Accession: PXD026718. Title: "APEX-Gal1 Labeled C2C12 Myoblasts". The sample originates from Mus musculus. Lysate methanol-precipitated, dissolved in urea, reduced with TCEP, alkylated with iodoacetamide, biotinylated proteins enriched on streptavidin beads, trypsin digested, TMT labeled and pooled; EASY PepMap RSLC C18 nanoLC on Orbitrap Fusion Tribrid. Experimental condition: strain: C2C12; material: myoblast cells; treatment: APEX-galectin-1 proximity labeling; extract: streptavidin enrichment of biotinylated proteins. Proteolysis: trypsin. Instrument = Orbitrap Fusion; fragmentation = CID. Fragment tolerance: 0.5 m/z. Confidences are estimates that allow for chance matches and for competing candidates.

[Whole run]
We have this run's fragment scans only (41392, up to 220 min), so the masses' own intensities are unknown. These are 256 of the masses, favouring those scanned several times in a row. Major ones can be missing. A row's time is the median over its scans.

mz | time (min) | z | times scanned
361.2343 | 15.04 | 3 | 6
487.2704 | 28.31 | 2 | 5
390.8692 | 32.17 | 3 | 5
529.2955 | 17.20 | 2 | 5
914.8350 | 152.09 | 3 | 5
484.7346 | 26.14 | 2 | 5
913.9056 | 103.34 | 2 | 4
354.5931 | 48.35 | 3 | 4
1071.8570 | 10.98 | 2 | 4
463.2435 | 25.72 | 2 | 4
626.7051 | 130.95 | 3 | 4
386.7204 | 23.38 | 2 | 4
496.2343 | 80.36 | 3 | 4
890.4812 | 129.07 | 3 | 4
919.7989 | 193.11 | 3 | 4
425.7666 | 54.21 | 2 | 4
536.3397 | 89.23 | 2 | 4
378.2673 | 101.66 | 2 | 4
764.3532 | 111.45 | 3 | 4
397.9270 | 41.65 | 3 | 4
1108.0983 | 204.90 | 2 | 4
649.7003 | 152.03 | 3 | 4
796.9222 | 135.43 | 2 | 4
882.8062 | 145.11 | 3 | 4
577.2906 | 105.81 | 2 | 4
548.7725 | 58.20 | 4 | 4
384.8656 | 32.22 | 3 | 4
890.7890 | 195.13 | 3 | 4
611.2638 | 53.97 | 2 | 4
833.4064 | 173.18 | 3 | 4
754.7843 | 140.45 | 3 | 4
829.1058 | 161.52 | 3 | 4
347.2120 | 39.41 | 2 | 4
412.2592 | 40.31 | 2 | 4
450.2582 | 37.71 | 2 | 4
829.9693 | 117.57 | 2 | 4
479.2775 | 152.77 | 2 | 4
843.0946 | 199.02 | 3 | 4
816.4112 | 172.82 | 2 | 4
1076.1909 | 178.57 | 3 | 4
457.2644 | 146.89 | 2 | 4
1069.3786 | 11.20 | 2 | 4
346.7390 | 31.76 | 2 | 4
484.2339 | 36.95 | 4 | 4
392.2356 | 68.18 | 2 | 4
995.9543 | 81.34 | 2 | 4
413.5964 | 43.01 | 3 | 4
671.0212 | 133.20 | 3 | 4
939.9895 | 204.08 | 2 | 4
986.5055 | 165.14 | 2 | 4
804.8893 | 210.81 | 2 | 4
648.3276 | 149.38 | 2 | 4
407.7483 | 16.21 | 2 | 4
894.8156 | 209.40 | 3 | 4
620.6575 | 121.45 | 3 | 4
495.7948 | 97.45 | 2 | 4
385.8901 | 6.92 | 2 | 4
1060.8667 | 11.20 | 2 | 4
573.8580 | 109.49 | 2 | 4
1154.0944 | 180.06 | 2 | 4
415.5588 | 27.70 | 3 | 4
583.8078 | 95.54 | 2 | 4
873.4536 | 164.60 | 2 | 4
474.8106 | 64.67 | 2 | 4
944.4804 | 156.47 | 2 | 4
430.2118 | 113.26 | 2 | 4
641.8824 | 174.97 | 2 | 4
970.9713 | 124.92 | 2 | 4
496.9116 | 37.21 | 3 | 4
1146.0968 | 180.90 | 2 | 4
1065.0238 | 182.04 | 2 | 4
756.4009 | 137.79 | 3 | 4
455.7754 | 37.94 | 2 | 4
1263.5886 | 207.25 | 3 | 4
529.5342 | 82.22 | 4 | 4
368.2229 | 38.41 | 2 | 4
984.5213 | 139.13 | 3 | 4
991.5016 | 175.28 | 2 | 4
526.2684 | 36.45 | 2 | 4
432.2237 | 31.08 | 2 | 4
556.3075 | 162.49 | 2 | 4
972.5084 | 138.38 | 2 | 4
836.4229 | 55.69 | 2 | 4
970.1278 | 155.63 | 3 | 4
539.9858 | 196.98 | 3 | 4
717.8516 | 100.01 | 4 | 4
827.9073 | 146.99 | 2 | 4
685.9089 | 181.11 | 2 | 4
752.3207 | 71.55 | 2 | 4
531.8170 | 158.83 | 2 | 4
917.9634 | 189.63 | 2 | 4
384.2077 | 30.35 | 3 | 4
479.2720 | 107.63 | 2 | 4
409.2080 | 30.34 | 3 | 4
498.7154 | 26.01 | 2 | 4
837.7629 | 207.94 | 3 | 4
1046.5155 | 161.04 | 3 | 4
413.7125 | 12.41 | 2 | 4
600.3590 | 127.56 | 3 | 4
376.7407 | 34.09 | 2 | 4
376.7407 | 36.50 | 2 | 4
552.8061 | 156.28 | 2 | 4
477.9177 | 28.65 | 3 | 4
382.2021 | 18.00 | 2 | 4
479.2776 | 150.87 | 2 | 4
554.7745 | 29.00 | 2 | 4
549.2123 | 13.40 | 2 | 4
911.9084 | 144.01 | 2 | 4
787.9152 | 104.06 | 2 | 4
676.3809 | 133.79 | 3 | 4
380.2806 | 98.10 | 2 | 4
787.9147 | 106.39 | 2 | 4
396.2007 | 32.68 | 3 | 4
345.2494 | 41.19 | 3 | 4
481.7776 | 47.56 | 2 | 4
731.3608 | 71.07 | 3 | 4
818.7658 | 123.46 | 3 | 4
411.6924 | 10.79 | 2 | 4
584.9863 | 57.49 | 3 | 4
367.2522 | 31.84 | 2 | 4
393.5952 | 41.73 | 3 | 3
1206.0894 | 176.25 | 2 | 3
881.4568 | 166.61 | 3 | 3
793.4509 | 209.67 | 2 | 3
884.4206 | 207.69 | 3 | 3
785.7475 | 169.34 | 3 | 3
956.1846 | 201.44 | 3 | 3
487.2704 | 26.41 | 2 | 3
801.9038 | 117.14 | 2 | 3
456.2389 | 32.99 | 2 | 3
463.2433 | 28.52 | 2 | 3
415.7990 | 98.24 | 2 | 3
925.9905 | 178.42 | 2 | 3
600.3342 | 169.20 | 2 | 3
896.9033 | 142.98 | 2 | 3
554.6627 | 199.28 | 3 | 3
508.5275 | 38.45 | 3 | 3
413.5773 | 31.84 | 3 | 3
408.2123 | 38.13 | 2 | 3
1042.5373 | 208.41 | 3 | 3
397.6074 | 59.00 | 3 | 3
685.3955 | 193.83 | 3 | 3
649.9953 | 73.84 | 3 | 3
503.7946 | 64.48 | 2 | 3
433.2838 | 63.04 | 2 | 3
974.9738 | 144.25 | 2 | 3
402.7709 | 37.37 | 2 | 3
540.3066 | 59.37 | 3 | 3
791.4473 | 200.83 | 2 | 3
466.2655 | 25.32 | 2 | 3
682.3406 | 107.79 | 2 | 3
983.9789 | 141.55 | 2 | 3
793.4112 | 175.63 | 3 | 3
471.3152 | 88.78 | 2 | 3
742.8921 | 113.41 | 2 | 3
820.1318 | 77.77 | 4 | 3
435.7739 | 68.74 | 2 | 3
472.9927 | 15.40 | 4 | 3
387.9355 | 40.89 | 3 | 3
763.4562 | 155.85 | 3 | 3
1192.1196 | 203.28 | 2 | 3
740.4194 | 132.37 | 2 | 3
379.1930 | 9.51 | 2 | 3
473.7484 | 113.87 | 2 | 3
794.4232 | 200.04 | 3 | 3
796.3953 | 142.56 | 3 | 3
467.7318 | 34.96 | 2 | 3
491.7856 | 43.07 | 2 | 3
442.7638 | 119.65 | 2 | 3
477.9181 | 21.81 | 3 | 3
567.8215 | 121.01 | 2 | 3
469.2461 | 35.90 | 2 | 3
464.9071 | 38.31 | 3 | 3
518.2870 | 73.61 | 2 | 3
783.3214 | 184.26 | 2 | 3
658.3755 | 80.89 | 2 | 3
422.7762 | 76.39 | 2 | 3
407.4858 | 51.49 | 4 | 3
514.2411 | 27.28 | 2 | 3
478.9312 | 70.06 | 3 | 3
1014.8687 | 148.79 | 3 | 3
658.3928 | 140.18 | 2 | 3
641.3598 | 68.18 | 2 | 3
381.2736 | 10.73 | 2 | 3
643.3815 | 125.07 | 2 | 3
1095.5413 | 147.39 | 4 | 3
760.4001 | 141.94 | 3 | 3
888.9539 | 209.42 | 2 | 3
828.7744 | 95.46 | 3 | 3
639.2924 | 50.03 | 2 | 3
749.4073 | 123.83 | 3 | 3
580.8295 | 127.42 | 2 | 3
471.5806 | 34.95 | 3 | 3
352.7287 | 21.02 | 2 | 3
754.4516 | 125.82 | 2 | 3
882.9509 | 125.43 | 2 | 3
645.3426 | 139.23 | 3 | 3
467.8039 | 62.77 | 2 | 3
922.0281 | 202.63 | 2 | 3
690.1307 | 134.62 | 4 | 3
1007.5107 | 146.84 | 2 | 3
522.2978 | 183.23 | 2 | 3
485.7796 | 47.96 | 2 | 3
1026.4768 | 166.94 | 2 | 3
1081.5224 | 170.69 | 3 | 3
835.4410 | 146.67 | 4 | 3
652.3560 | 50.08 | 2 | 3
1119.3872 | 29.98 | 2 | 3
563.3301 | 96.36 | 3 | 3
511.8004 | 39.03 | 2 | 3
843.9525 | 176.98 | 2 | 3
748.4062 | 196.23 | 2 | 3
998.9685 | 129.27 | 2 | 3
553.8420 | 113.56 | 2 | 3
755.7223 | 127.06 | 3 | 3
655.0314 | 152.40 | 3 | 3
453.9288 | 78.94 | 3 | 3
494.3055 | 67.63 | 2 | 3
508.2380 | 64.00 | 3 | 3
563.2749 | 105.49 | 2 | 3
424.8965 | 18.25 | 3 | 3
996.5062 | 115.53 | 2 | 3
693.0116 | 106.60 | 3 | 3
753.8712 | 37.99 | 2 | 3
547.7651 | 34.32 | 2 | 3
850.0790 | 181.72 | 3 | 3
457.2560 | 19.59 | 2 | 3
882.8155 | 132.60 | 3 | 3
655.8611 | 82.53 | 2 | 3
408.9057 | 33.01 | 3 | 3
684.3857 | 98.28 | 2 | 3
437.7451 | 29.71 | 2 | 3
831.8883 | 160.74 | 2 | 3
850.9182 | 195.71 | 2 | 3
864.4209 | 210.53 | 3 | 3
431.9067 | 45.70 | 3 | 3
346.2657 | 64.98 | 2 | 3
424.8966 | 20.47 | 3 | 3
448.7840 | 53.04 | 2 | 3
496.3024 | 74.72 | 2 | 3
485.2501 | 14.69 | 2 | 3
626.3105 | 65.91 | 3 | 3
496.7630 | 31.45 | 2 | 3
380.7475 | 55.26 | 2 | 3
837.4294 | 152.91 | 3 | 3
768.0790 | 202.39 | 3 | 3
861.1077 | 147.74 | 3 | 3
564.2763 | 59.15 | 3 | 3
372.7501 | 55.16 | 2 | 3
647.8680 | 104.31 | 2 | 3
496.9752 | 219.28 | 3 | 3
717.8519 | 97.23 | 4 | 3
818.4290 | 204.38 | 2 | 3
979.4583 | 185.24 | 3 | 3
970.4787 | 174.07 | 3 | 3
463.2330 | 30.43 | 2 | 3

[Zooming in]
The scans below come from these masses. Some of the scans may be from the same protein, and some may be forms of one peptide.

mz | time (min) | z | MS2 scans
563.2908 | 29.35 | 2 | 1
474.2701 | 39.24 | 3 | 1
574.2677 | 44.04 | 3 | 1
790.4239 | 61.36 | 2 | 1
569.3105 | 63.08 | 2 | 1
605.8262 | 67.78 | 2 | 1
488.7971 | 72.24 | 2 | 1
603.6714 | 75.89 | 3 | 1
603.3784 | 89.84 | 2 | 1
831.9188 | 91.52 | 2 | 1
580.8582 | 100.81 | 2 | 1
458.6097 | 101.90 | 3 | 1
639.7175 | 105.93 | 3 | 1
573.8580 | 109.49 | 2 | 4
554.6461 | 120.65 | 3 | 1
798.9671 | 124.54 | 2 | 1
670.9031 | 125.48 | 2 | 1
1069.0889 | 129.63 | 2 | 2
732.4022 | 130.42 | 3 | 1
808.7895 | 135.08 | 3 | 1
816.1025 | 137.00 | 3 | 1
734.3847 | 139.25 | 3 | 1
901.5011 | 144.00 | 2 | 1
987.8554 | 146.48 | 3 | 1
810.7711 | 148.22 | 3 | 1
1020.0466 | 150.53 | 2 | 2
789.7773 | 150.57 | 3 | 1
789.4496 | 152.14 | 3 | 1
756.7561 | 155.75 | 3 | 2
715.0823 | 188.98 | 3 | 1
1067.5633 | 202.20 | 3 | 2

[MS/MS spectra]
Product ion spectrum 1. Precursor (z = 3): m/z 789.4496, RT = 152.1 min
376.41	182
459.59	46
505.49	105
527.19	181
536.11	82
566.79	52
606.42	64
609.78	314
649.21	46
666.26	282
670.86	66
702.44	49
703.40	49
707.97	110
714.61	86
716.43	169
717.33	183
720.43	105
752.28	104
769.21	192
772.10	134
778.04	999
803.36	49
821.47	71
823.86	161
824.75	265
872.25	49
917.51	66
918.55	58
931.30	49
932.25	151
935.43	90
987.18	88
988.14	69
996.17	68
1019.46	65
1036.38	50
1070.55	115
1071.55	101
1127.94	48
Labelled peaks:
  376.41 y1
  505.49 y2
  606.42 y3
  720.43 y4
  821.47 y5
  935.43 y6
  1036.38 y7
  649.21 y9++
  1070.55 b8
  536.11 b8++
  609.78 b9++
  666.26 b10++
  716.43 b11++
  823.86 b13++
  996.17 b16++
  702.44 y4-H2O
  803.36 y5-H2O
  917.51 y6-H2O
  1019.46 y7-NH3
  987.18 b16-H2O++
Match: [TMT6plex]-LLSNINSVFLTNTNTEK[TMT6plex]
Assignment confidence: 0.99

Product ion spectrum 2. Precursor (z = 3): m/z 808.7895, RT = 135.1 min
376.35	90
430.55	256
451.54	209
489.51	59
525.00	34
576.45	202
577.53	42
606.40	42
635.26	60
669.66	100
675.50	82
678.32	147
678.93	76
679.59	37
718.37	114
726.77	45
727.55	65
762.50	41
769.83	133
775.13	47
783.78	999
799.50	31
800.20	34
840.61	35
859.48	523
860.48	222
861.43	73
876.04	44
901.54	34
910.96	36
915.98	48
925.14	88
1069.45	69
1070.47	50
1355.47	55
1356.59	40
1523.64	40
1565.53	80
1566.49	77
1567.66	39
Labelled peaks:
  376.35 y1
  489.51 y2
  576.45 y3
  675.50 y4
  859.48 y6
  430.55 y6++
  901.54 b6
  451.54 b6++
  525.00 b7++
  606.40 b8++
  1355.47 b10
  678.32 b10++
  726.77 b11++
  1565.53 b12
  783.78 b12++
  925.14 b15++
  669.66 b10-H2O++
  915.98 b15-H2O++
  577.53 y3 isotope
  860.48 y6 isotope
  1356.59 b10 isotope
  1566.49 b12 isotope
Match: [TMT6plex]-RASLEDFYGSPIPSVSLK[TMT6plex]
Assignment confidence: 0.99

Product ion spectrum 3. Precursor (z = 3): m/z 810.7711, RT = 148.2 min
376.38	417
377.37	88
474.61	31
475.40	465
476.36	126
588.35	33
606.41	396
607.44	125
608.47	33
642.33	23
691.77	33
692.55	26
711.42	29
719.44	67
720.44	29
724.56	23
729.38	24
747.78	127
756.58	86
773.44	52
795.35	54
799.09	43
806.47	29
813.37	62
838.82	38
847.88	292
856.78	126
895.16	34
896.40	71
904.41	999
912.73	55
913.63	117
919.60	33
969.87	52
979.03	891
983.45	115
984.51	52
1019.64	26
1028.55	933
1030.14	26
Labelled peaks:
  376.38 y1
  475.40 y2
  606.41 y3
  719.44 y4
  806.47 y5
  919.60 y6
  724.56 y11++
  795.35 b5
  896.40 b6
  983.45 b7
  691.77 b11++
  756.58 b12++
  856.78 b14++
  588.35 y3-H2O
  747.78 b12-H2O++ or b12-NH3++
  847.88 b14-H2O++ or b14-NH3++
  377.37 y1 isotope
  476.36 y2 isotope
  607.44 y3 isotope
  720.44 y4 isotope
  984.51 b7 isotope
Match: [TMT6plex]-GPFTYTSPSNTELSLMVK[TMT6plex]
Assignment confidence: 0.99

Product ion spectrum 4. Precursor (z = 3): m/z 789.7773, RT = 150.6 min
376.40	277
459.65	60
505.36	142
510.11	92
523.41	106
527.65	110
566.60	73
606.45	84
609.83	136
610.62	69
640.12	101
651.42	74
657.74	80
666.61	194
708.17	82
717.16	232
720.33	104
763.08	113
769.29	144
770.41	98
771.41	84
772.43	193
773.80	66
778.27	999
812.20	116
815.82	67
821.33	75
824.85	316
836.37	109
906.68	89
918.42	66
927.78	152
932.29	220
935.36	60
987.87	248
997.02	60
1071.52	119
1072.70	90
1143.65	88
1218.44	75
Relative to scan 1, the neutral mass is about 0.98 Da heavier. Recurring here: scan 1's b9++, b10++, y2, y4, y5 and y6.
Labelled peaks:
  505.36 y2
  720.33 y4
  821.33 y5
  935.36 y6
  1071.52 b8
  609.83 b9++
  666.61 b10++
  717.16 b11++
  773.80 b12++
  824.85 b13++
  932.29 b15++
  997.02 b16++
  918.42 y6-NH3
  1072.70 b8 isotope
Match: [TMT6plex]-LLSNIN[Deamidated]SVFLTNTNTEK[TMT6plex]
Assignment confidence: 0.50
Other possibilities: [TMT6plex]-LLSN[Deamidated]INSVFLTNTNTEK[TMT6plex], 0.40
Localization is not certain.

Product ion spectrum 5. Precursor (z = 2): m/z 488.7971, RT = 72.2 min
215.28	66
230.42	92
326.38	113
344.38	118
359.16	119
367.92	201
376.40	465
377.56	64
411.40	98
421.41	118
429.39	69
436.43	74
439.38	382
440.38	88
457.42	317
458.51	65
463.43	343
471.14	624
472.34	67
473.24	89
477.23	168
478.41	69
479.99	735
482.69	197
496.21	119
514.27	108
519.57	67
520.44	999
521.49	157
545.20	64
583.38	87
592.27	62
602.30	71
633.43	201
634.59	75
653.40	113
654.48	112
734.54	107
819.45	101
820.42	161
Labelled peaks:
  376.40 y1
  463.43 y2
  520.44 y3
  633.43 y4
  734.54 y5
  367.92 y5++
  344.38 b3
  457.42 b4
  514.27 b5
  326.38 b3-H2O
  439.38 b4-H2O
  583.38 b6-H2O
  215.28 a2
  429.39 a4
  479.99 parent-H2O++
  377.56 y1 isotope
  440.38 b4-H2O isotope
  458.51 b4 isotope
  521.49 y3 isotope
  634.59 y4 isotope
Match: ELTIGSK[TMT6plex]
Assignment confidence: 0.99

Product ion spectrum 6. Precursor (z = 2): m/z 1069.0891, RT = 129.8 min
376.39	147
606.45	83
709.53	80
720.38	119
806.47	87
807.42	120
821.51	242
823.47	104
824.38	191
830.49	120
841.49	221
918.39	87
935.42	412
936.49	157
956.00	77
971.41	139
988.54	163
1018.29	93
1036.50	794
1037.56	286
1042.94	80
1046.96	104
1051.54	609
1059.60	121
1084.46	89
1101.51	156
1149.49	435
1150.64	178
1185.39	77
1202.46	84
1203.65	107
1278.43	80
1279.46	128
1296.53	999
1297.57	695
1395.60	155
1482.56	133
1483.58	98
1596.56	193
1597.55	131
Against scan 1, the neutral mass is about 229.16 Da lighter. The peaks in common include that scan's y1, y3, y4, y5, y6 and y7. Moved by the same mass: scan 1's b8 to 841.49.
Labelled peaks:
  376.39 y1
  606.45 y3
  720.38 y4
  821.51 y5
  935.42 y6
  1036.50 y7
  1149.49 y8
  1296.53 y9
  1395.60 y10
  1482.56 y11
  1596.56 y12
  956.00 y15++
  841.49 b8
  988.54 b9
  1101.51 b10
  1202.46 b11
  918.39 y6-NH3
  1278.43 y9-H2O
  823.47 b8-H2O
  824.38 b8-NH3
  971.41 b9-NH3
  1084.46 b10-NH3
  1185.39 b11-NH3
  936.49 y6 isotope
  1037.56 y7 isotope
  1150.64 y8 isotope
  1297.57 y9 isotope
  1483.58 y11 isotope
  1597.55 y12 isotope
Match: LLSNINSVFLTNTNTEK[TMT6plex]
Assignment confidence: 0.99

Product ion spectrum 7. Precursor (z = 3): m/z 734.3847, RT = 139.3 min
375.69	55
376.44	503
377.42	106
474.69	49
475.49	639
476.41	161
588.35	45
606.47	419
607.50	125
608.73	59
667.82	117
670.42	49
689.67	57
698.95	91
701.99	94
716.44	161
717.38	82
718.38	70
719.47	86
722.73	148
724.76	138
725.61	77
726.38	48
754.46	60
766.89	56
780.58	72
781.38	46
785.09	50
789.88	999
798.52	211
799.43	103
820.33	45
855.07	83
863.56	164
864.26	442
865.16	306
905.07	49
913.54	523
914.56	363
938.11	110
Relative to scan 3, the neutral mass is about 229.16 Da lighter. Recurring here: that scan's y1, y2, y3, y4 and y11++. Moved by the same mass: that scan's b7 to 754.46.
Labelled peaks:
  376.44 y1
  475.49 y2
  606.47 y3
  719.47 y4
  724.76 y11++
  754.46 b7
  798.52 b15++
  864.26 b16++
  913.54 b17++
  588.35 y3-H2O
  855.07 b16-H2O++
  377.42 y1 isotope
  476.41 y2 isotope
  607.50 y3 isotope
Match: GPFTYTSPSNTELSLMVK[TMT6plex]
Assignment confidence: 0.85
Other possibilities: none of these, 0.15

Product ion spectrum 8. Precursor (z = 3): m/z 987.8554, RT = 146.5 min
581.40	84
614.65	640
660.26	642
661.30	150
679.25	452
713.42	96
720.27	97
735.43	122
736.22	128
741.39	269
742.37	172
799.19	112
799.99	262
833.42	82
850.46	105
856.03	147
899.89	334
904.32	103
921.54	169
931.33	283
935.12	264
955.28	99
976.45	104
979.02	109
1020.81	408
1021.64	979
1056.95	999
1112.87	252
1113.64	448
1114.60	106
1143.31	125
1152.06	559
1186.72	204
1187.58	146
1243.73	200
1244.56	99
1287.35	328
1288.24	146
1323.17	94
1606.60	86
Labelled peaks:
  660.26 y6
  614.65 y9++
  679.25 y10++
  735.43 y11++
  856.03 y13++
  899.89 y14++
  935.12 y15++
  1020.81 y17++
  1056.95 y18++
  1186.72 y20++
  1287.35 y22++
  1323.17 y23++
  931.33 y24+++
  850.46 b8
  921.54 b9
  1152.06 b20++
  720.27 b7-NH3
  833.42 b8-NH3
  904.32 b9-NH3
  1243.73 y21++ or b22++
  661.30 y6 isotope
Match: VAFASNFLAGDASLQIEPLK[TMT6plex]PSDEGR
Assignment confidence: 0.99

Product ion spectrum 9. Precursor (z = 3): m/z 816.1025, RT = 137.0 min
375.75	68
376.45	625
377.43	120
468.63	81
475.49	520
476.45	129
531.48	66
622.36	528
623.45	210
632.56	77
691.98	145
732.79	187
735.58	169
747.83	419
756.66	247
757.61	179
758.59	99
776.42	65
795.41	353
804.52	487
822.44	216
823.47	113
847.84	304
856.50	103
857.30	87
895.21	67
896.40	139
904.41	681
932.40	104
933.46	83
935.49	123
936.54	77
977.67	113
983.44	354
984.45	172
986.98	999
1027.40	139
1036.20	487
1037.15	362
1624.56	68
Against scan 3, the neutral mass is about 15.99 Da heavier. The peaks in common include scan 3's b5, b6, b7, b11++, b12++, b14++, y1 and y2. Shifted by that mass, divided by the ion's charge: scan 3's y3 to 622.36, y4 to 735.58, y5 to 822.44, y6 to 935.49, y11++ to 732.79.
Labelled peaks:
  376.45 y1
  475.49 y2
  622.36 y3
  735.58 y4
  822.44 y5
  935.49 y6
  468.63 y6++
  732.79 y11++
  531.48 b3
  795.41 b5
  896.40 b6
  983.44 b7
  691.98 b11++
  756.66 b12++
  1624.56 b13
  856.50 b14++
  1036.20 b17++
  977.67 b16-H2O++
  1027.40 b17-H2O++ or b17-NH3++
  377.43 y1 isotope
  476.45 y2 isotope
  623.45 y3 isotope
  823.47 y5 isotope
  936.54 y6 isotope
  984.45 b7 isotope
Match: [TMT6plex]-GPFTYTSPSNTELSLM[Oxidation]VK[TMT6plex]
Assignment confidence: 0.99

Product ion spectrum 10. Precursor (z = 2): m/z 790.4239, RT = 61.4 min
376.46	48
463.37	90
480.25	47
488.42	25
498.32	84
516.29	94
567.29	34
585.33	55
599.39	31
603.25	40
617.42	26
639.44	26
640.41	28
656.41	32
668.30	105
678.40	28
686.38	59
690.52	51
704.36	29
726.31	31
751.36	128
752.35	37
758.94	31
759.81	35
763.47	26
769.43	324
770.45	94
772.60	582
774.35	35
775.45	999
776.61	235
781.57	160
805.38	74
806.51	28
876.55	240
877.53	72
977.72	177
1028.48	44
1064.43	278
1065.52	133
Labelled peaks:
  463.37 y2
  678.40 y4
  775.45 y5
  876.55 y6
  977.72 y7
  1064.43 y8
  690.52 y11++
  516.29 b5
  603.25 b6
  704.36 b7
  805.38 b8
  498.32 b5-H2O
  585.33 b6-H2O
  686.38 b7-H2O
  488.42 a5
  781.57 parent-H2O++
  776.61 y5 isotope
  806.51 b8 isotope
  877.53 y6 isotope
  1065.52 y8 isotope
Match: AETTLSTTPSQSK[TMT6plex]
Assignment confidence: 0.99

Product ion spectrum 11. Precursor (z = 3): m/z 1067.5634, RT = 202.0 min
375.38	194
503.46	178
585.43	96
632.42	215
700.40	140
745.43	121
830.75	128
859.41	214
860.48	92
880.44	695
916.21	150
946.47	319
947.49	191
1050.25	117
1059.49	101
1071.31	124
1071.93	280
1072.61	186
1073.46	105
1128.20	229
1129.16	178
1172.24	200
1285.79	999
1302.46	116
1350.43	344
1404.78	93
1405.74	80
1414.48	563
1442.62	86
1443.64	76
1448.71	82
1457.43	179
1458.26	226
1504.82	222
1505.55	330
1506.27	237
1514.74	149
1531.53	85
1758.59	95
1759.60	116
Labelled peaks:
  375.38 y3
  503.46 y4
  632.42 y5
  745.43 y6
  859.41 y7
  946.47 y8
  1059.49 y9
  1442.62 y13
  585.43 b3
  700.40 b4
  1302.46 b9
  1531.53 b11
  880.44 b13++
  1071.93 b17++
  1128.20 b18++
  1457.43 b24++
  1514.74 b11-NH3
  1404.78 b23-H2O++
  1504.82 b25-H2O++
  860.48 y7 isotope
  947.49 y8 isotope
  1443.64 y13 isotope
Match: [TMT6plex]-LLEDPM[Oxidation]ETQTQQVAAQLLSNLEQSLR
Assignment confidence: 0.99

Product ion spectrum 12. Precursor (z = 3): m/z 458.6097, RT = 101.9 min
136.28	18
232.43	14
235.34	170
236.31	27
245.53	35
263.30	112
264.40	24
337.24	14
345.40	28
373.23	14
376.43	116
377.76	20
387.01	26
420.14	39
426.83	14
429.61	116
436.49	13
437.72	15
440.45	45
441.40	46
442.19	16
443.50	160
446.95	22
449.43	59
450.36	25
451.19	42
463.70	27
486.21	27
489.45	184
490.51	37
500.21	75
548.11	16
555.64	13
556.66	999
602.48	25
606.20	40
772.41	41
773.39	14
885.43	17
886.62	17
Labelled peaks:
  376.43 y1
  489.45 y2
  245.53 y2++
  602.48 y3
  420.14 y5++
  463.70 y6++
  556.66 y7++
  606.20 y8++
  263.30 b2
  449.43 b3
  772.41 b6
  387.01 b6++
  443.50 b7++
  500.21 b8++
  235.34 a2
  450.36 b3 isotope
  490.51 y2 isotope
  773.39 b6 isotope
Match: YVWSHVILK[TMT6plex]
Assignment confidence: 0.99

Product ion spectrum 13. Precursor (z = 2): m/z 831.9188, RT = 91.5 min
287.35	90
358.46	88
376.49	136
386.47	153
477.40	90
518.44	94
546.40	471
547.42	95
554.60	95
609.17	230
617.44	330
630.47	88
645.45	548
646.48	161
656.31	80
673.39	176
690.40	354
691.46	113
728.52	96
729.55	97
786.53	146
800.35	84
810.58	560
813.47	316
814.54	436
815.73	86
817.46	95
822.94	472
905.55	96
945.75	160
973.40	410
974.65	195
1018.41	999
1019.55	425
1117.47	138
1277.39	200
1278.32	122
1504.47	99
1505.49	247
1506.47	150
Labelled peaks:
  690.40 y6
  1018.41 y9
  1117.47 y10
  1277.39 y11
  287.35 b1
  386.47 b2
  546.40 b3
  645.45 b4
  813.47 b6
  973.40 b7
  673.39 y6-NH3
  630.47 y11-H2O++
  358.46 a2
  518.44 a3
  617.44 a4
  822.94 parent-H2O++
  547.42 b3 isotope
  646.48 b4 isotope
  691.46 y6 isotope
  1019.55 y9 isotope
  1278.32 y11 isotope
Match: [TMT6plex]-GVC[Carbamidomethyl]VPAC[Carbamidomethyl]PPGTYR
Assignment confidence: 0.99

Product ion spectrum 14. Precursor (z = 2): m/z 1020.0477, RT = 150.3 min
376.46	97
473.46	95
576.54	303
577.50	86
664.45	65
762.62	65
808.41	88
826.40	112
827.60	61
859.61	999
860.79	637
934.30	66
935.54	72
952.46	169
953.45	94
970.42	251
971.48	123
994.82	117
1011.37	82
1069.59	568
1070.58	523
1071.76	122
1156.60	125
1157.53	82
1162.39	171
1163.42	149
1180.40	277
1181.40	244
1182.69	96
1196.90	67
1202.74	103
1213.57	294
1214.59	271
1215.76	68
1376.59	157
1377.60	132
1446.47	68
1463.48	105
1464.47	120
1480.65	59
Compared with scan 2, this peptide measures about 385.27 Da lighter. Recurring here: that scan's y1, y3 and y6. Shifted by that mass: that scan's b10 to 970.42 (b9 here), b12 to 1180.40 (b11 here).
Labelled peaks:
  376.46 y1
  576.54 y3
  859.61 y6
  1069.59 y8
  1156.60 y9
  1213.57 y10
  1376.59 y11
  826.40 b7
  970.42 b9
  1180.40 b11
  1463.48 b14
  808.41 b7-H2O
  952.46 b9-H2O
  1162.39 b11-H2O
  1446.47 b14-NH3
  577.50 y3 isotope
  827.60 b7 isotope
  860.79 y6 isotope
  953.45 b9-H2O isotope
  971.48 b9 isotope
  1157.53 y9 isotope
  1163.42 b11-H2O isotope
  1181.40 b11 isotope
  1214.59 y10 isotope
  1377.60 y11 isotope
  1464.47 b14 isotope
Match: ASLEDFYGSPIPSVSLK[TMT6plex]
Assignment confidence: 0.99

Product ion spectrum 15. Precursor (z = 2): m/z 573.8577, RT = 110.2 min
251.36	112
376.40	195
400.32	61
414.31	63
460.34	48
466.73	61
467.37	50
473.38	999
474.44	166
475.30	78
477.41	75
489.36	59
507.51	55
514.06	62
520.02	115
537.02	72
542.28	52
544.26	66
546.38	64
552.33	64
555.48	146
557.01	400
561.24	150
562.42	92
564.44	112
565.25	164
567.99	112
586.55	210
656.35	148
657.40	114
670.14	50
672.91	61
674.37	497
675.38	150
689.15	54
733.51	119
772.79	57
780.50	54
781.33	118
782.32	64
Labelled peaks:
  376.40 y1
  473.38 y2
  586.55 y3
  733.51 y4
  414.31 b4
  561.24 b5
  674.37 b6
  544.26 b5-NH3
  656.35 b6-H2O
  474.44 y2 isotope
  675.38 b6 isotope
Match: TLAQFLPK[TMT6plex]
Assignment confidence: 0.99

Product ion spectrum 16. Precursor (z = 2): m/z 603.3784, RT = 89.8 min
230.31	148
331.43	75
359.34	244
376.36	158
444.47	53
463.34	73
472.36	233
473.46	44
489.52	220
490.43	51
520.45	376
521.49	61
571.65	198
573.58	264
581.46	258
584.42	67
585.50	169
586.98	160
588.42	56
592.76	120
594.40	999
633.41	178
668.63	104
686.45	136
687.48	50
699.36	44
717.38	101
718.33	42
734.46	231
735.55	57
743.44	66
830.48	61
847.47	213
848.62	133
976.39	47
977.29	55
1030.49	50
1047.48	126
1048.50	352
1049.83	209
Relative to scan 5, the neutral mass is about 229.16 Da heavier. The peaks in common include scan 5's y1, y2, y3, y4 and y5. Shifted by that mass: scan 5's b3 to 573.58, b4 to 686.45, b5 to 743.44.
Labelled peaks:
  376.36 y1
  463.34 y2
  520.45 y3
  633.41 y4
  734.46 y5
  847.47 y6
  472.36 b2
  573.58 b3
  686.45 b4
  743.44 b5
  830.48 b6
  717.38 y5-NH3
  444.47 a2
  359.34 b1 or y1-NH3
  594.40 parent-H2O++
  473.46 b2 isotope
  521.49 y3 isotope
  687.48 b4 isotope
  718.33 y5-NH3 isotope
  735.55 y5 isotope
  848.62 y6 isotope
Match: [TMT6plex]-ELTIGSK[TMT6plex]
Assignment confidence: 0.99

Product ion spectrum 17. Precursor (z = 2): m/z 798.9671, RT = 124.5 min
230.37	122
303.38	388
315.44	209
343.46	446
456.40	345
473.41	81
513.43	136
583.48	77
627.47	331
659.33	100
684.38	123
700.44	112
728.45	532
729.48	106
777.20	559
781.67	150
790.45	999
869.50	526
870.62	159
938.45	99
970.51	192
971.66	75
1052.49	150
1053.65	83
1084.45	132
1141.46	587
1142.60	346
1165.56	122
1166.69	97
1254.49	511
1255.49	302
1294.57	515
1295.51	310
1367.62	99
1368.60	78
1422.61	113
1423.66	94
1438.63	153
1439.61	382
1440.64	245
Labelled peaks:
  303.38 y2
  659.33 y5
  869.50 y7
  970.51 y8
  1084.45 y9
  1141.46 y10
  1254.49 y11
  343.46 b1
  456.40 b2
  513.43 b3
  627.47 b4
  728.45 b5
  938.45 b7
  1052.49 b8
  1165.56 b9
  583.48 b9++
  1294.57 b10
  1422.61 b11
  315.44 a1
  700.44 a5
  790.45 parent-H2O++
  729.48 b5 isotope
  870.62 y7 isotope
  971.66 y8 isotope
  1053.65 b8 isotope
  1142.60 y10 isotope
  1166.69 b9 isotope
  1255.49 y11 isotope
  1295.51 b10 isotope
  1423.66 b11 isotope
Match: [TMT6plex]-LLGNTPLNLEQR
Assignment confidence: 0.99

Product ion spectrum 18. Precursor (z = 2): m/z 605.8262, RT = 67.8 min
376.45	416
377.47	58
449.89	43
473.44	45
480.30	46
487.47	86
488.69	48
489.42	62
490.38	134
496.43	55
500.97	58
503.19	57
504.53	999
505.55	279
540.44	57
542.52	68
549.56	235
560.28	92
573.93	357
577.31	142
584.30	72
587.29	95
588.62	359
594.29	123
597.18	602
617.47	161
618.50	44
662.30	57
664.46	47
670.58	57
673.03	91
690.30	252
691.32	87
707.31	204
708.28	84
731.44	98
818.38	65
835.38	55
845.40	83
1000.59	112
Labelled peaks:
  376.45 y1
  504.53 y2
  617.47 y3
  731.44 y4
  845.40 y5
  540.44 y7++
  480.30 b4
  594.29 b5
  707.31 b6
  835.38 b7
  487.47 y2-NH3
  577.31 b5-NH3
  690.30 b6-NH3
  818.38 b7-NH3
  597.18 parent-H2O++
  377.47 y1 isotope
  505.55 y2 isotope
  618.50 y3 isotope
  691.32 b6-NH3 isotope
  708.28 b6 isotope
Match: MAYNNIQK[TMT6plex]
Assignment confidence: 0.99

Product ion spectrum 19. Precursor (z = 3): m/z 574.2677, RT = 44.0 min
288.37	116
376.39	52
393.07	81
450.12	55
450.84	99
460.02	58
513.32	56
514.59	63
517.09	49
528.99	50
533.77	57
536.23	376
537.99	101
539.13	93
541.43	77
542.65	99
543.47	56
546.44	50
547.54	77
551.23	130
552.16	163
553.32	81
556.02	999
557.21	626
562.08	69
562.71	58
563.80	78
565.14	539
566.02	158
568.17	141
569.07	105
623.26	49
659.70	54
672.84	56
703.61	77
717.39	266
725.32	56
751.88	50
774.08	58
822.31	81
Labelled peaks:
  288.37 y2
  393.07 y6++
  725.32 y11++
  536.23 y12+++
  822.31 b6
  717.39 b11++
  774.08 b12++
  513.32 y4-H2O
Match: DRYEEEDRPNEIR
Assignment confidence: 0.99

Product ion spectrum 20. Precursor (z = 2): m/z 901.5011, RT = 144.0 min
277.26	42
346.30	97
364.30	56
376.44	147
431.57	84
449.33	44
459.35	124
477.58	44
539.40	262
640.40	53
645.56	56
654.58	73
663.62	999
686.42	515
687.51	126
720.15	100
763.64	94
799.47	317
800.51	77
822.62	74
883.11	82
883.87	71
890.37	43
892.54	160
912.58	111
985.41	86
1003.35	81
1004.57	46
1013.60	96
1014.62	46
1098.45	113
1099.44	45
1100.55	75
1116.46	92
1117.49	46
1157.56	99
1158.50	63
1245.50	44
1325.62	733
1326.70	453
Labelled peaks:
  376.44 y1
  539.40 y2
  686.42 y3
  799.47 y4
  912.58 y5
  1013.60 y6
  1100.55 y7
  1157.56 y8
  1325.62 y10
  663.62 y10++
  720.15 y11++
  763.64 y12++
  277.26 b2
  364.30 b3
  890.37 b9
  1003.35 b10
  1116.46 b11
  654.58 y10-H2O++
  346.30 b3-H2O
  459.35 b4-H2O
  985.41 b10-H2O
  1098.45 b11-H2O
  1245.50 b12-H2O
  449.33 a4
  892.54 parent-H2O++
  687.51 y3 isotope
  800.51 y4 isotope
  1014.62 y6 isotope
  1099.44 b11-H2O isotope
  1117.49 b11 isotope
  1158.50 y8 isotope
  1326.70 y10 isotope
Match: FESLPAGSTLIFYK[TMT6plex]
Assignment confidence: 0.99

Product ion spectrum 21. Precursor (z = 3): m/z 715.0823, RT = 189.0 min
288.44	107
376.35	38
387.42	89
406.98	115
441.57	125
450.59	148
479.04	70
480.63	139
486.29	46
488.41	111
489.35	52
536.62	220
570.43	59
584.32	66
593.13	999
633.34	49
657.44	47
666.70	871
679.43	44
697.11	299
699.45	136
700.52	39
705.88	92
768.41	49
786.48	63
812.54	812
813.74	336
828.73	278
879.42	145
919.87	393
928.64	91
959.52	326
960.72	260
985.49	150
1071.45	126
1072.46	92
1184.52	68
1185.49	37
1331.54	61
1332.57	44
Labelled peaks:
  288.44 y2
  387.42 y3
  488.41 y4
  812.54 y7
  406.98 y7++
  959.52 y8
  480.63 y8++
  679.43 y12++
  570.43 b4
  699.45 b5
  786.48 b6
  450.59 b7++
  479.04 b8++
  1071.45 b9
  536.62 b9++
  1184.52 b10
  593.13 b10++
  1331.54 b11
  666.70 b11++
  828.73 b14++
  879.42 b15++
  985.49 b17++
  768.41 b6-H2O
  657.44 b11-H2O++
  705.88 b12-H2O++
  919.87 b16-H2O++
  928.64 b16++ or a8
  700.52 b5 isotope
  1072.46 b9 isotope
  1185.49 b10 isotope
  1332.57 b11 isotope
Match: [TMT6plex]-VAGLESLGDLFPNLTVIR
Assignment confidence: 0.99

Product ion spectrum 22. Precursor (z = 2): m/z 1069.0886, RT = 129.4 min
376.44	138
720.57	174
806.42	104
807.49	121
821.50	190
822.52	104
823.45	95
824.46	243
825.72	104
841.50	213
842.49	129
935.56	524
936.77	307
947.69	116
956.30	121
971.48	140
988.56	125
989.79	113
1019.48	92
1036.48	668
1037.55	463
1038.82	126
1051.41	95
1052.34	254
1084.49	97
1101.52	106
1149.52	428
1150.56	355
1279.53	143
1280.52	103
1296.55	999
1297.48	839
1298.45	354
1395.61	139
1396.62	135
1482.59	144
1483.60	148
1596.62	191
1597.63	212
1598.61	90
Same precursor as scan 6 and at about the same time. Shared peaks include that scan's y6, y7, y8, y9, y10, y11, y12 and y15++.
Labelled peaks:
  376.44 y1
  720.57 y4
  821.50 y5
  935.56 y6
  1036.48 y7
  1149.52 y8
  1296.55 y9
  1395.61 y10
  1482.59 y11
  1596.62 y12
  956.30 y15++
  841.50 b8
  988.56 b9
  1101.52 b10
  1019.48 y7-NH3
  1279.53 y9-NH3
  824.46 b8-NH3
  971.48 b9-NH3
  1084.49 b10-NH3
  822.52 y5 isotope
  842.49 b8 isotope
  1037.55 y7 isotope
  1150.56 y8 isotope
  1280.52 y9-NH3 isotope
  1297.48 y9 isotope
  1396.62 y10 isotope
  1483.60 y11 isotope
  1597.63 y12 isotope
Match: LLSNINSVFLTNTNTEK[TMT6plex]
Assignment confidence: 0.99

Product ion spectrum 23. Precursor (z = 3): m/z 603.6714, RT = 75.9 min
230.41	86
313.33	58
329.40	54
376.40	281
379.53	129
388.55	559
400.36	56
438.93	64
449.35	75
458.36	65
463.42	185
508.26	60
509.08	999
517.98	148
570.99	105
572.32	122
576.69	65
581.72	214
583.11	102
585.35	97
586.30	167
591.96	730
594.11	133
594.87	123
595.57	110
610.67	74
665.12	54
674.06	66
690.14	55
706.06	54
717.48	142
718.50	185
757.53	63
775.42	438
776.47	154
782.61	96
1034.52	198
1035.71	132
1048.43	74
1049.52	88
Compared with scan 10, this peptide measures about 229.16 Da heavier. Recurring here: scan 10's y2 and y5. Shifted by that mass: that scan's b8 to 1034.52.
Labelled peaks:
  376.40 y1
  463.42 y2
  775.42 y5
  388.55 y5++
  438.93 y6++
  1034.52 b8
  517.98 b8++
  674.06 b11++
  757.53 y5-H2O
  458.36 b7-H2O++
  509.08 b8-H2O++
  665.12 b11-H2O++
  717.48 b12++ or a5
  776.47 y5 isotope
  1035.71 b8 isotope
Match: [TMT6plex]-AETTLSTTPSQSK[TMT6plex]
Assignment confidence: 0.90

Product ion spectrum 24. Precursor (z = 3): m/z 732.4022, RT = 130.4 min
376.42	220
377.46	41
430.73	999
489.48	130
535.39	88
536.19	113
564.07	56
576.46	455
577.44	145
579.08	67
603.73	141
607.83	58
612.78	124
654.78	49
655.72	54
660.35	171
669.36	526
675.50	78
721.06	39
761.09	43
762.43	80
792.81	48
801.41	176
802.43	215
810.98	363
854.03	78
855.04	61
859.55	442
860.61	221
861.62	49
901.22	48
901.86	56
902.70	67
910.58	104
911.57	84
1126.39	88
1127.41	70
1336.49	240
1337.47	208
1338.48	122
Against scan 2, this peptide measures about 229.16 Da lighter. The peaks in common include that scan's y1, y2, y3, y4, y6 and y6++. Moved by the same mass, divided by the ion's charge: scan 2's b10 to 1126.39, b10++ to 564.07, b12 to 1336.49.
Labelled peaks:
  376.42 y1
  489.48 y2
  576.46 y3
  675.50 y4
  859.55 y6
  430.73 y6++
  535.39 y8++
  579.08 y9++
  607.83 y10++
  1126.39 b10
  564.07 b10++
  612.78 b11++
  1336.49 b12
  761.09 b14++
  854.03 b16++
  910.58 b17++
  802.43 b7-NH3
  603.73 b11-H2O++ or b11-NH3++
  762.43 y5 or y12++
  801.41 b7-H2O or b15-H2O++
  377.46 y1 isotope
  577.44 y3 isotope
  860.61 y6 isotope
  1127.41 b10 isotope
  1337.47 b12 isotope
Match: RASLEDFYGSPIPSVSLK[TMT6plex]
Assignment confidence: 0.99

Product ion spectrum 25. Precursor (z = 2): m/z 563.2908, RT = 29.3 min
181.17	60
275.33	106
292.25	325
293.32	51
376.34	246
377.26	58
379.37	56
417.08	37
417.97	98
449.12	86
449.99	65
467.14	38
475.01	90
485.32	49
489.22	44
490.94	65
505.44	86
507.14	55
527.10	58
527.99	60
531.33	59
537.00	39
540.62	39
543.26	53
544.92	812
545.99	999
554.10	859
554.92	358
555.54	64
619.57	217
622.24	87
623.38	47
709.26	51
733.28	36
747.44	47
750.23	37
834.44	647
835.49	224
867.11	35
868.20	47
Labelled peaks:
  376.34 y1
  505.44 y2
  619.57 y3
  747.44 y4
  834.44 y5
  417.97 y5++
  292.25 b2
  379.37 b3
  507.14 b4
  750.23 b6
  275.33 b2-NH3
  489.22 b4-H2O
  733.28 b6-NH3
  554.10 parent-H2O++
  377.26 y1 isotope
  835.49 y5 isotope
Match: YQSQNEK[TMT6plex]
Assignment confidence: 0.98

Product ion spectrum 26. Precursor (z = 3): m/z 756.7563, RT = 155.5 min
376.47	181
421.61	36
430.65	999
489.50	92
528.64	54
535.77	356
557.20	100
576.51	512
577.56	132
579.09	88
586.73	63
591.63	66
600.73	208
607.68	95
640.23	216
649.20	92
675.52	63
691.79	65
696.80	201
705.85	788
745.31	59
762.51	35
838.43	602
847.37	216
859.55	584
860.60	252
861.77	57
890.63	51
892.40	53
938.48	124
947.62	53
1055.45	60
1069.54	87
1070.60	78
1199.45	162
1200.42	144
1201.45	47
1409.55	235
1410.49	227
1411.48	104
Relative to scan 14, the neutral mass is about 229.17 Da heavier. Recurring here: scan 14's y1, y3, y6 and y8. Shifted by that mass: scan 14's b7 to 1055.45, b9 to 1199.45, b11 to 1409.55.
Labelled peaks:
  376.47 y1
  489.50 y2
  576.51 y3
  675.52 y4
  859.55 y6
  430.65 y6++
  1069.54 y8
  535.77 y8++
  579.09 y9++
  607.68 y10++
  745.31 b5
  892.40 b6
  1055.45 b7
  557.20 b8++
  1199.45 b9
  600.73 b9++
  649.20 b10++
  1409.55 b11
  705.85 b11++
  847.37 b14++
  890.63 b15++
  838.43 b14-H2O++
  640.23 b10-H2O++ or b10-NH3++
  696.80 b11-H2O++ or b11-NH3++
  938.48 b16-H2O++ or b16-NH3++
  577.56 y3 isotope
  860.60 y6 isotope
  1200.42 b9 isotope
  1410.49 b11 isotope
Match: [TMT6plex]-ASLEDFYGSPIPSVSLK[TMT6plex]
Assignment confidence: 0.99

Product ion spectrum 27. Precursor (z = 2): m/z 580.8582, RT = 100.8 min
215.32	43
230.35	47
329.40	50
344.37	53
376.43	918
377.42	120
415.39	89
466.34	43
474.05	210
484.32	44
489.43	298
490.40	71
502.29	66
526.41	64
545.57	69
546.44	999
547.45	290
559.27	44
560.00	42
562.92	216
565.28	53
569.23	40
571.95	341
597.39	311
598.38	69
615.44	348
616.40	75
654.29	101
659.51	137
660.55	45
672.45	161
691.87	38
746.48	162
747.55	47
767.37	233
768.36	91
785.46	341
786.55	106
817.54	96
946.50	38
Labelled peaks:
  376.43 y1
  489.43 y2
  546.44 y3
  659.51 y4
  746.48 y5
  817.54 y6
  946.50 y7
  474.05 y7++
  215.32 b2
  344.37 b3
  415.39 b4
  502.29 b5
  615.44 b6
  672.45 b7
  785.46 b8
  484.32 b5-H2O
  597.39 b6-H2O
  571.95 parent-H2O++
  377.42 y1 isotope
  490.40 y2 isotope
  547.45 y3 isotope
  616.40 b6 isotope
  660.55 y4 isotope
  747.55 y5 isotope
  786.55 b8 isotope
Match: TLEASLGLK[TMT6plex]
Assignment confidence: 0.99

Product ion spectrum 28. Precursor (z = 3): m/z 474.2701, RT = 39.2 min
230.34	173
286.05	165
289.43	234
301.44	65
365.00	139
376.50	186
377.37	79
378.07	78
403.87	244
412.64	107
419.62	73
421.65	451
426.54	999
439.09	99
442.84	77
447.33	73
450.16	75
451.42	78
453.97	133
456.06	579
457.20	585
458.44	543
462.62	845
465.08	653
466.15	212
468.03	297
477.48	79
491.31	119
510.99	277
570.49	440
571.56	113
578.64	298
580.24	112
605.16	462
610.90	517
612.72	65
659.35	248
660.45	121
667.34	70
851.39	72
Labelled peaks:
  580.24 y6
  851.39 y9
  426.54 y9++
  605.16 y10++
  403.87 y10+++
  570.49 b3
  286.05 b3++
  421.65 b6++
  465.08 b7++
  456.06 b7-H2O++
  571.56 b3 isotope
Match: LVK[TMT6plex]PSSSSSGSR
Assignment confidence: 0.90

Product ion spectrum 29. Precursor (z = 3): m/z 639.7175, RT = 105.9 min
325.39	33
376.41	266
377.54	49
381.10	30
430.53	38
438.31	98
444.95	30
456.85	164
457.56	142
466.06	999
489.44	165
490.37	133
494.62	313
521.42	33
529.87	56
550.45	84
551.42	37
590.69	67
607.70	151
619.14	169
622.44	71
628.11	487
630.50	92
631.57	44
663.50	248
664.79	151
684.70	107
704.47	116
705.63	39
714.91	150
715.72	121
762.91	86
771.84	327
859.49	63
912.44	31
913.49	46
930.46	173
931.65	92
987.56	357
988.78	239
Labelled peaks:
  376.41 y1
  489.44 y2
  590.69 y3
  704.47 y4
  930.46 y6
  466.06 y6++
  529.87 y7++
  628.11 y9++
  684.70 y10++
  550.45 b5
  663.50 b6
  381.10 b7++
  430.53 b8++
  987.56 b9
  494.62 b9++
  607.70 b11++
  664.79 b12++
  714.91 b13++
  771.84 b14++
  913.49 y6-NH3
  619.14 y9-H2O++
  377.54 y1 isotope
  551.42 b5 isotope
  705.63 y4 isotope
  931.65 y6 isotope
Match: ISHLVLPVQPENTLK[TMT6plex]
Assignment confidence: 0.99

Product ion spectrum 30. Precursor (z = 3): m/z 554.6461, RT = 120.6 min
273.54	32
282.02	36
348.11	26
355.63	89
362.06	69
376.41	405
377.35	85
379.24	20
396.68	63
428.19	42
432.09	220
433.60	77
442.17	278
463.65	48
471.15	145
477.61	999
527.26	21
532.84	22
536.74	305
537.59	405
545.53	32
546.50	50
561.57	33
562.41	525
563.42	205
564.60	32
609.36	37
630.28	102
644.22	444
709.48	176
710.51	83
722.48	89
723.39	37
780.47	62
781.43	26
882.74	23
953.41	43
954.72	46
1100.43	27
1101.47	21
Labelled peaks:
  376.41 y1
  562.41 y2
  709.48 y3
  355.63 y3++
  780.47 y4
  471.15 y5++
  527.26 y6++
  609.36 b3
  722.48 b4
  362.06 b4++
  442.17 b5++
  953.41 b6
  477.61 b6++
  644.22 b8++
  377.35 y1 isotope
  563.42 y2 isotope
  710.51 y3 isotope
  723.39 b4 isotope
  781.43 y4 isotope
Match: [TMT6plex]-HELIC[Carbamidomethyl]AFWK[TMT6plex]
Assignment confidence: 0.99

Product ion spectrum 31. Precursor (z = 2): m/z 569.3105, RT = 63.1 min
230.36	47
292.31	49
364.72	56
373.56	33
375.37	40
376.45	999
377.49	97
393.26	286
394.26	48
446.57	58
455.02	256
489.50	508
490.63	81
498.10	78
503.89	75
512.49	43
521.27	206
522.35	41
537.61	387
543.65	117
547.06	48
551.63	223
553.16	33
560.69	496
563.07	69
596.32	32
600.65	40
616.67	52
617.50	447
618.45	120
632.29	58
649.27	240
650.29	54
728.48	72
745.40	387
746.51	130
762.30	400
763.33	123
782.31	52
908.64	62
Labelled peaks:
  376.45 y1
  489.50 y2
  617.50 y3
  745.40 y4
  373.56 y4++
  908.64 y5
  455.02 y5++
  512.49 y6++
  393.26 b3
  521.27 b4
  649.27 b5
  762.30 b6
  728.48 y4-NH3
  375.37 b3-H2O
  632.29 b5-NH3
  560.69 parent-H2O++
  377.49 y1 isotope
  394.26 b3 isotope
  490.63 y2 isotope
  522.35 b4 isotope
  618.45 y3 isotope
  650.29 b5 isotope
  746.51 y4 isotope
  763.33 b6 isotope
Match: NDYQQLK[TMT6plex]
Assignment confidence: 0.99

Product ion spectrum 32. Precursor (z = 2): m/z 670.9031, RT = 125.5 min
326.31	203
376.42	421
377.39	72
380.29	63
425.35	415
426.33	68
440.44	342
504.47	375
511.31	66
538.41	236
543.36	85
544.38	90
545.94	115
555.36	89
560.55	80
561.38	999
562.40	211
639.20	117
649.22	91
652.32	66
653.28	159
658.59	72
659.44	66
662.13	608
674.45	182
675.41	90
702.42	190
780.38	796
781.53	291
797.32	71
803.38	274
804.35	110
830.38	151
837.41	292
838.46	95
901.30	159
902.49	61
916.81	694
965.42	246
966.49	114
Labelled peaks:
  376.42 y1
  504.47 y2
  561.38 y3
  674.45 y4
  803.38 y5
  916.81 y6
  326.31 b3
  425.35 b4
  538.41 b5
  780.38 b7
  837.41 b8
  965.42 b9
  543.36 y3-H2O
  544.38 y3-NH3
  662.13 parent-H2O++
  377.39 y1 isotope
  426.33 b4 isotope
  562.40 y3 isotope
  675.41 y4 isotope
  781.53 b7 isotope
  804.35 y5 isotope
  838.46 b8 isotope
  966.49 b9 isotope
Match: DPLVIELGQK[TMT6plex]
Assignment confidence: 0.99

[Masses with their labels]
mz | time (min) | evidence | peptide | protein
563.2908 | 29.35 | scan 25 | YQSQNEK[TMT6plex] | Tor1aip1
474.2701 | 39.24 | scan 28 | LVK[TMT6plex]PSSSSSGSR | Clmp
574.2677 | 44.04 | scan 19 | DRYEEEDRPNEIR | Clmp
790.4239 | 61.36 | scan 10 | AETTLSTTPSQSK[TMT6plex] | Clmp
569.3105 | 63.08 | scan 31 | NDYQQLK[TMT6plex] | Igf1r
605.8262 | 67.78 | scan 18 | MAYNNIQK[TMT6plex] | Tor1aip1
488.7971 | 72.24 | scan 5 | ELTIGSK[TMT6plex] | S100a6
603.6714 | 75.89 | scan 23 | [TMT6plex]-AETTLSTTPSQSK[TMT6plex] | Clmp
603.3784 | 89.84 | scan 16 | [TMT6plex]-ELTIGSK[TMT6plex] | S100a6
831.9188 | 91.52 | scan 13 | [TMT6plex]-GVC[Carbamidomethyl]VPAC[Carbamidomethyl]PPGTYR | Igf1r
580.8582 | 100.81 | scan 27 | TLEASLGLK[TMT6plex] | Tor1aip1
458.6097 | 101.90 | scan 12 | YVWSHVILK[TMT6plex] | Clmp
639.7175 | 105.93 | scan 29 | ISHLVLPVQPENTLK[TMT6plex] | Tor1aip1
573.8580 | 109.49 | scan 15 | TLAQFLPK[TMT6plex] | Adgre5
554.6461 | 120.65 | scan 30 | [TMT6plex]-HELIC[Carbamidomethyl]AFWK[TMT6plex] | Adgre5
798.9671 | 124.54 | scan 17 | [TMT6plex]-LLGNTPLNLEQR | Adgre5
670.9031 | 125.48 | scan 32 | DPLVIELGQK[TMT6plex] | Fkbp11
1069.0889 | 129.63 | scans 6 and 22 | LLSNINSVFLTNTNTEK[TMT6plex] | Adgre5
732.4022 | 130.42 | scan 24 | RASLEDFYGSPIPSVSLK[TMT6plex] | Adgre5
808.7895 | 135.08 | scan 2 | [TMT6plex]-RASLEDFYGSPIPSVSLK[TMT6plex] | Adgre5
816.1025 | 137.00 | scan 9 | [TMT6plex]-GPFTYTSPSNTELSLM[Oxidation]VK[TMT6plex] | Adgre5
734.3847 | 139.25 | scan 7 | GPFTYTSPSNTELSLMVK[TMT6plex] | Adgre5
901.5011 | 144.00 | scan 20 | FESLPAGSTLIFYK[TMT6plex] | Tor1aip1 (or a close relative)
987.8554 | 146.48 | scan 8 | VAFASNFLAGDASLQIEPLK[TMT6plex]PSDEGR | Clmp
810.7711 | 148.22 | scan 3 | [TMT6plex]-GPFTYTSPSNTELSLMVK[TMT6plex] | Adgre5
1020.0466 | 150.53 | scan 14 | ASLEDFYGSPIPSVSLK[TMT6plex] | Adgre5
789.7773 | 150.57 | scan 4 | [TMT6plex]-LLSNIN[Deamidated]SVFLTNTNTEK[TMT6plex] (site uncertain) | Adgre5
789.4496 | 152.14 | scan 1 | [TMT6plex]-LLSNINSVFLTNTNTEK[TMT6plex] | Adgre5
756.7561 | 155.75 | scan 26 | [TMT6plex]-ASLEDFYGSPIPSVSLK[TMT6plex] | Adgre5
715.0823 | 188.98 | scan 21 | [TMT6plex]-VAGLESLGDLFPNLTVIR | Igf1r
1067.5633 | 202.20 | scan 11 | [TMT6plex]-LLEDPM[Oxidation]ETQTQQVAAQLLSNLEQSLR | Adgre5

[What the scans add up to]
- Scans 1, 2, 3, 4, 6, 7, 9, 11, 14, 15, 17, 22, 24, 26 and 30: 8 peptides of Adhesion G protein-coupled receptor E5 (Adgre5, Q9Z0M6). These scans cover residues 312-363, 411-457 and 478-486 of its 818 residues.
- Scans 8, 10, 12, 19, 23 and 28: 5 peptides of CXADR-like membrane protein (Clmp, Q8R373). These scans cover residues 82-107, 118-126, 261-273, 283-294 and 356-368 of its 373 residues.
- Scans 13, 21 and 31: 3 peptides of Insulin-like growth factor 1 receptor (Igf1r, Q60751). These scans cover residues 41-47, 90-107 and 258-270 of its 1373 residues.
- Scans 18, 20, 25, 27 and 29: 5 peptides of Torsin-1A-interacting protein 1 (Tor1aip1, Q921T2). These scans cover residues 314-321, 391-397, 493-506, 530-538 and 576-590 of its 595 residues. 1 of the peptides could also come from a close relative.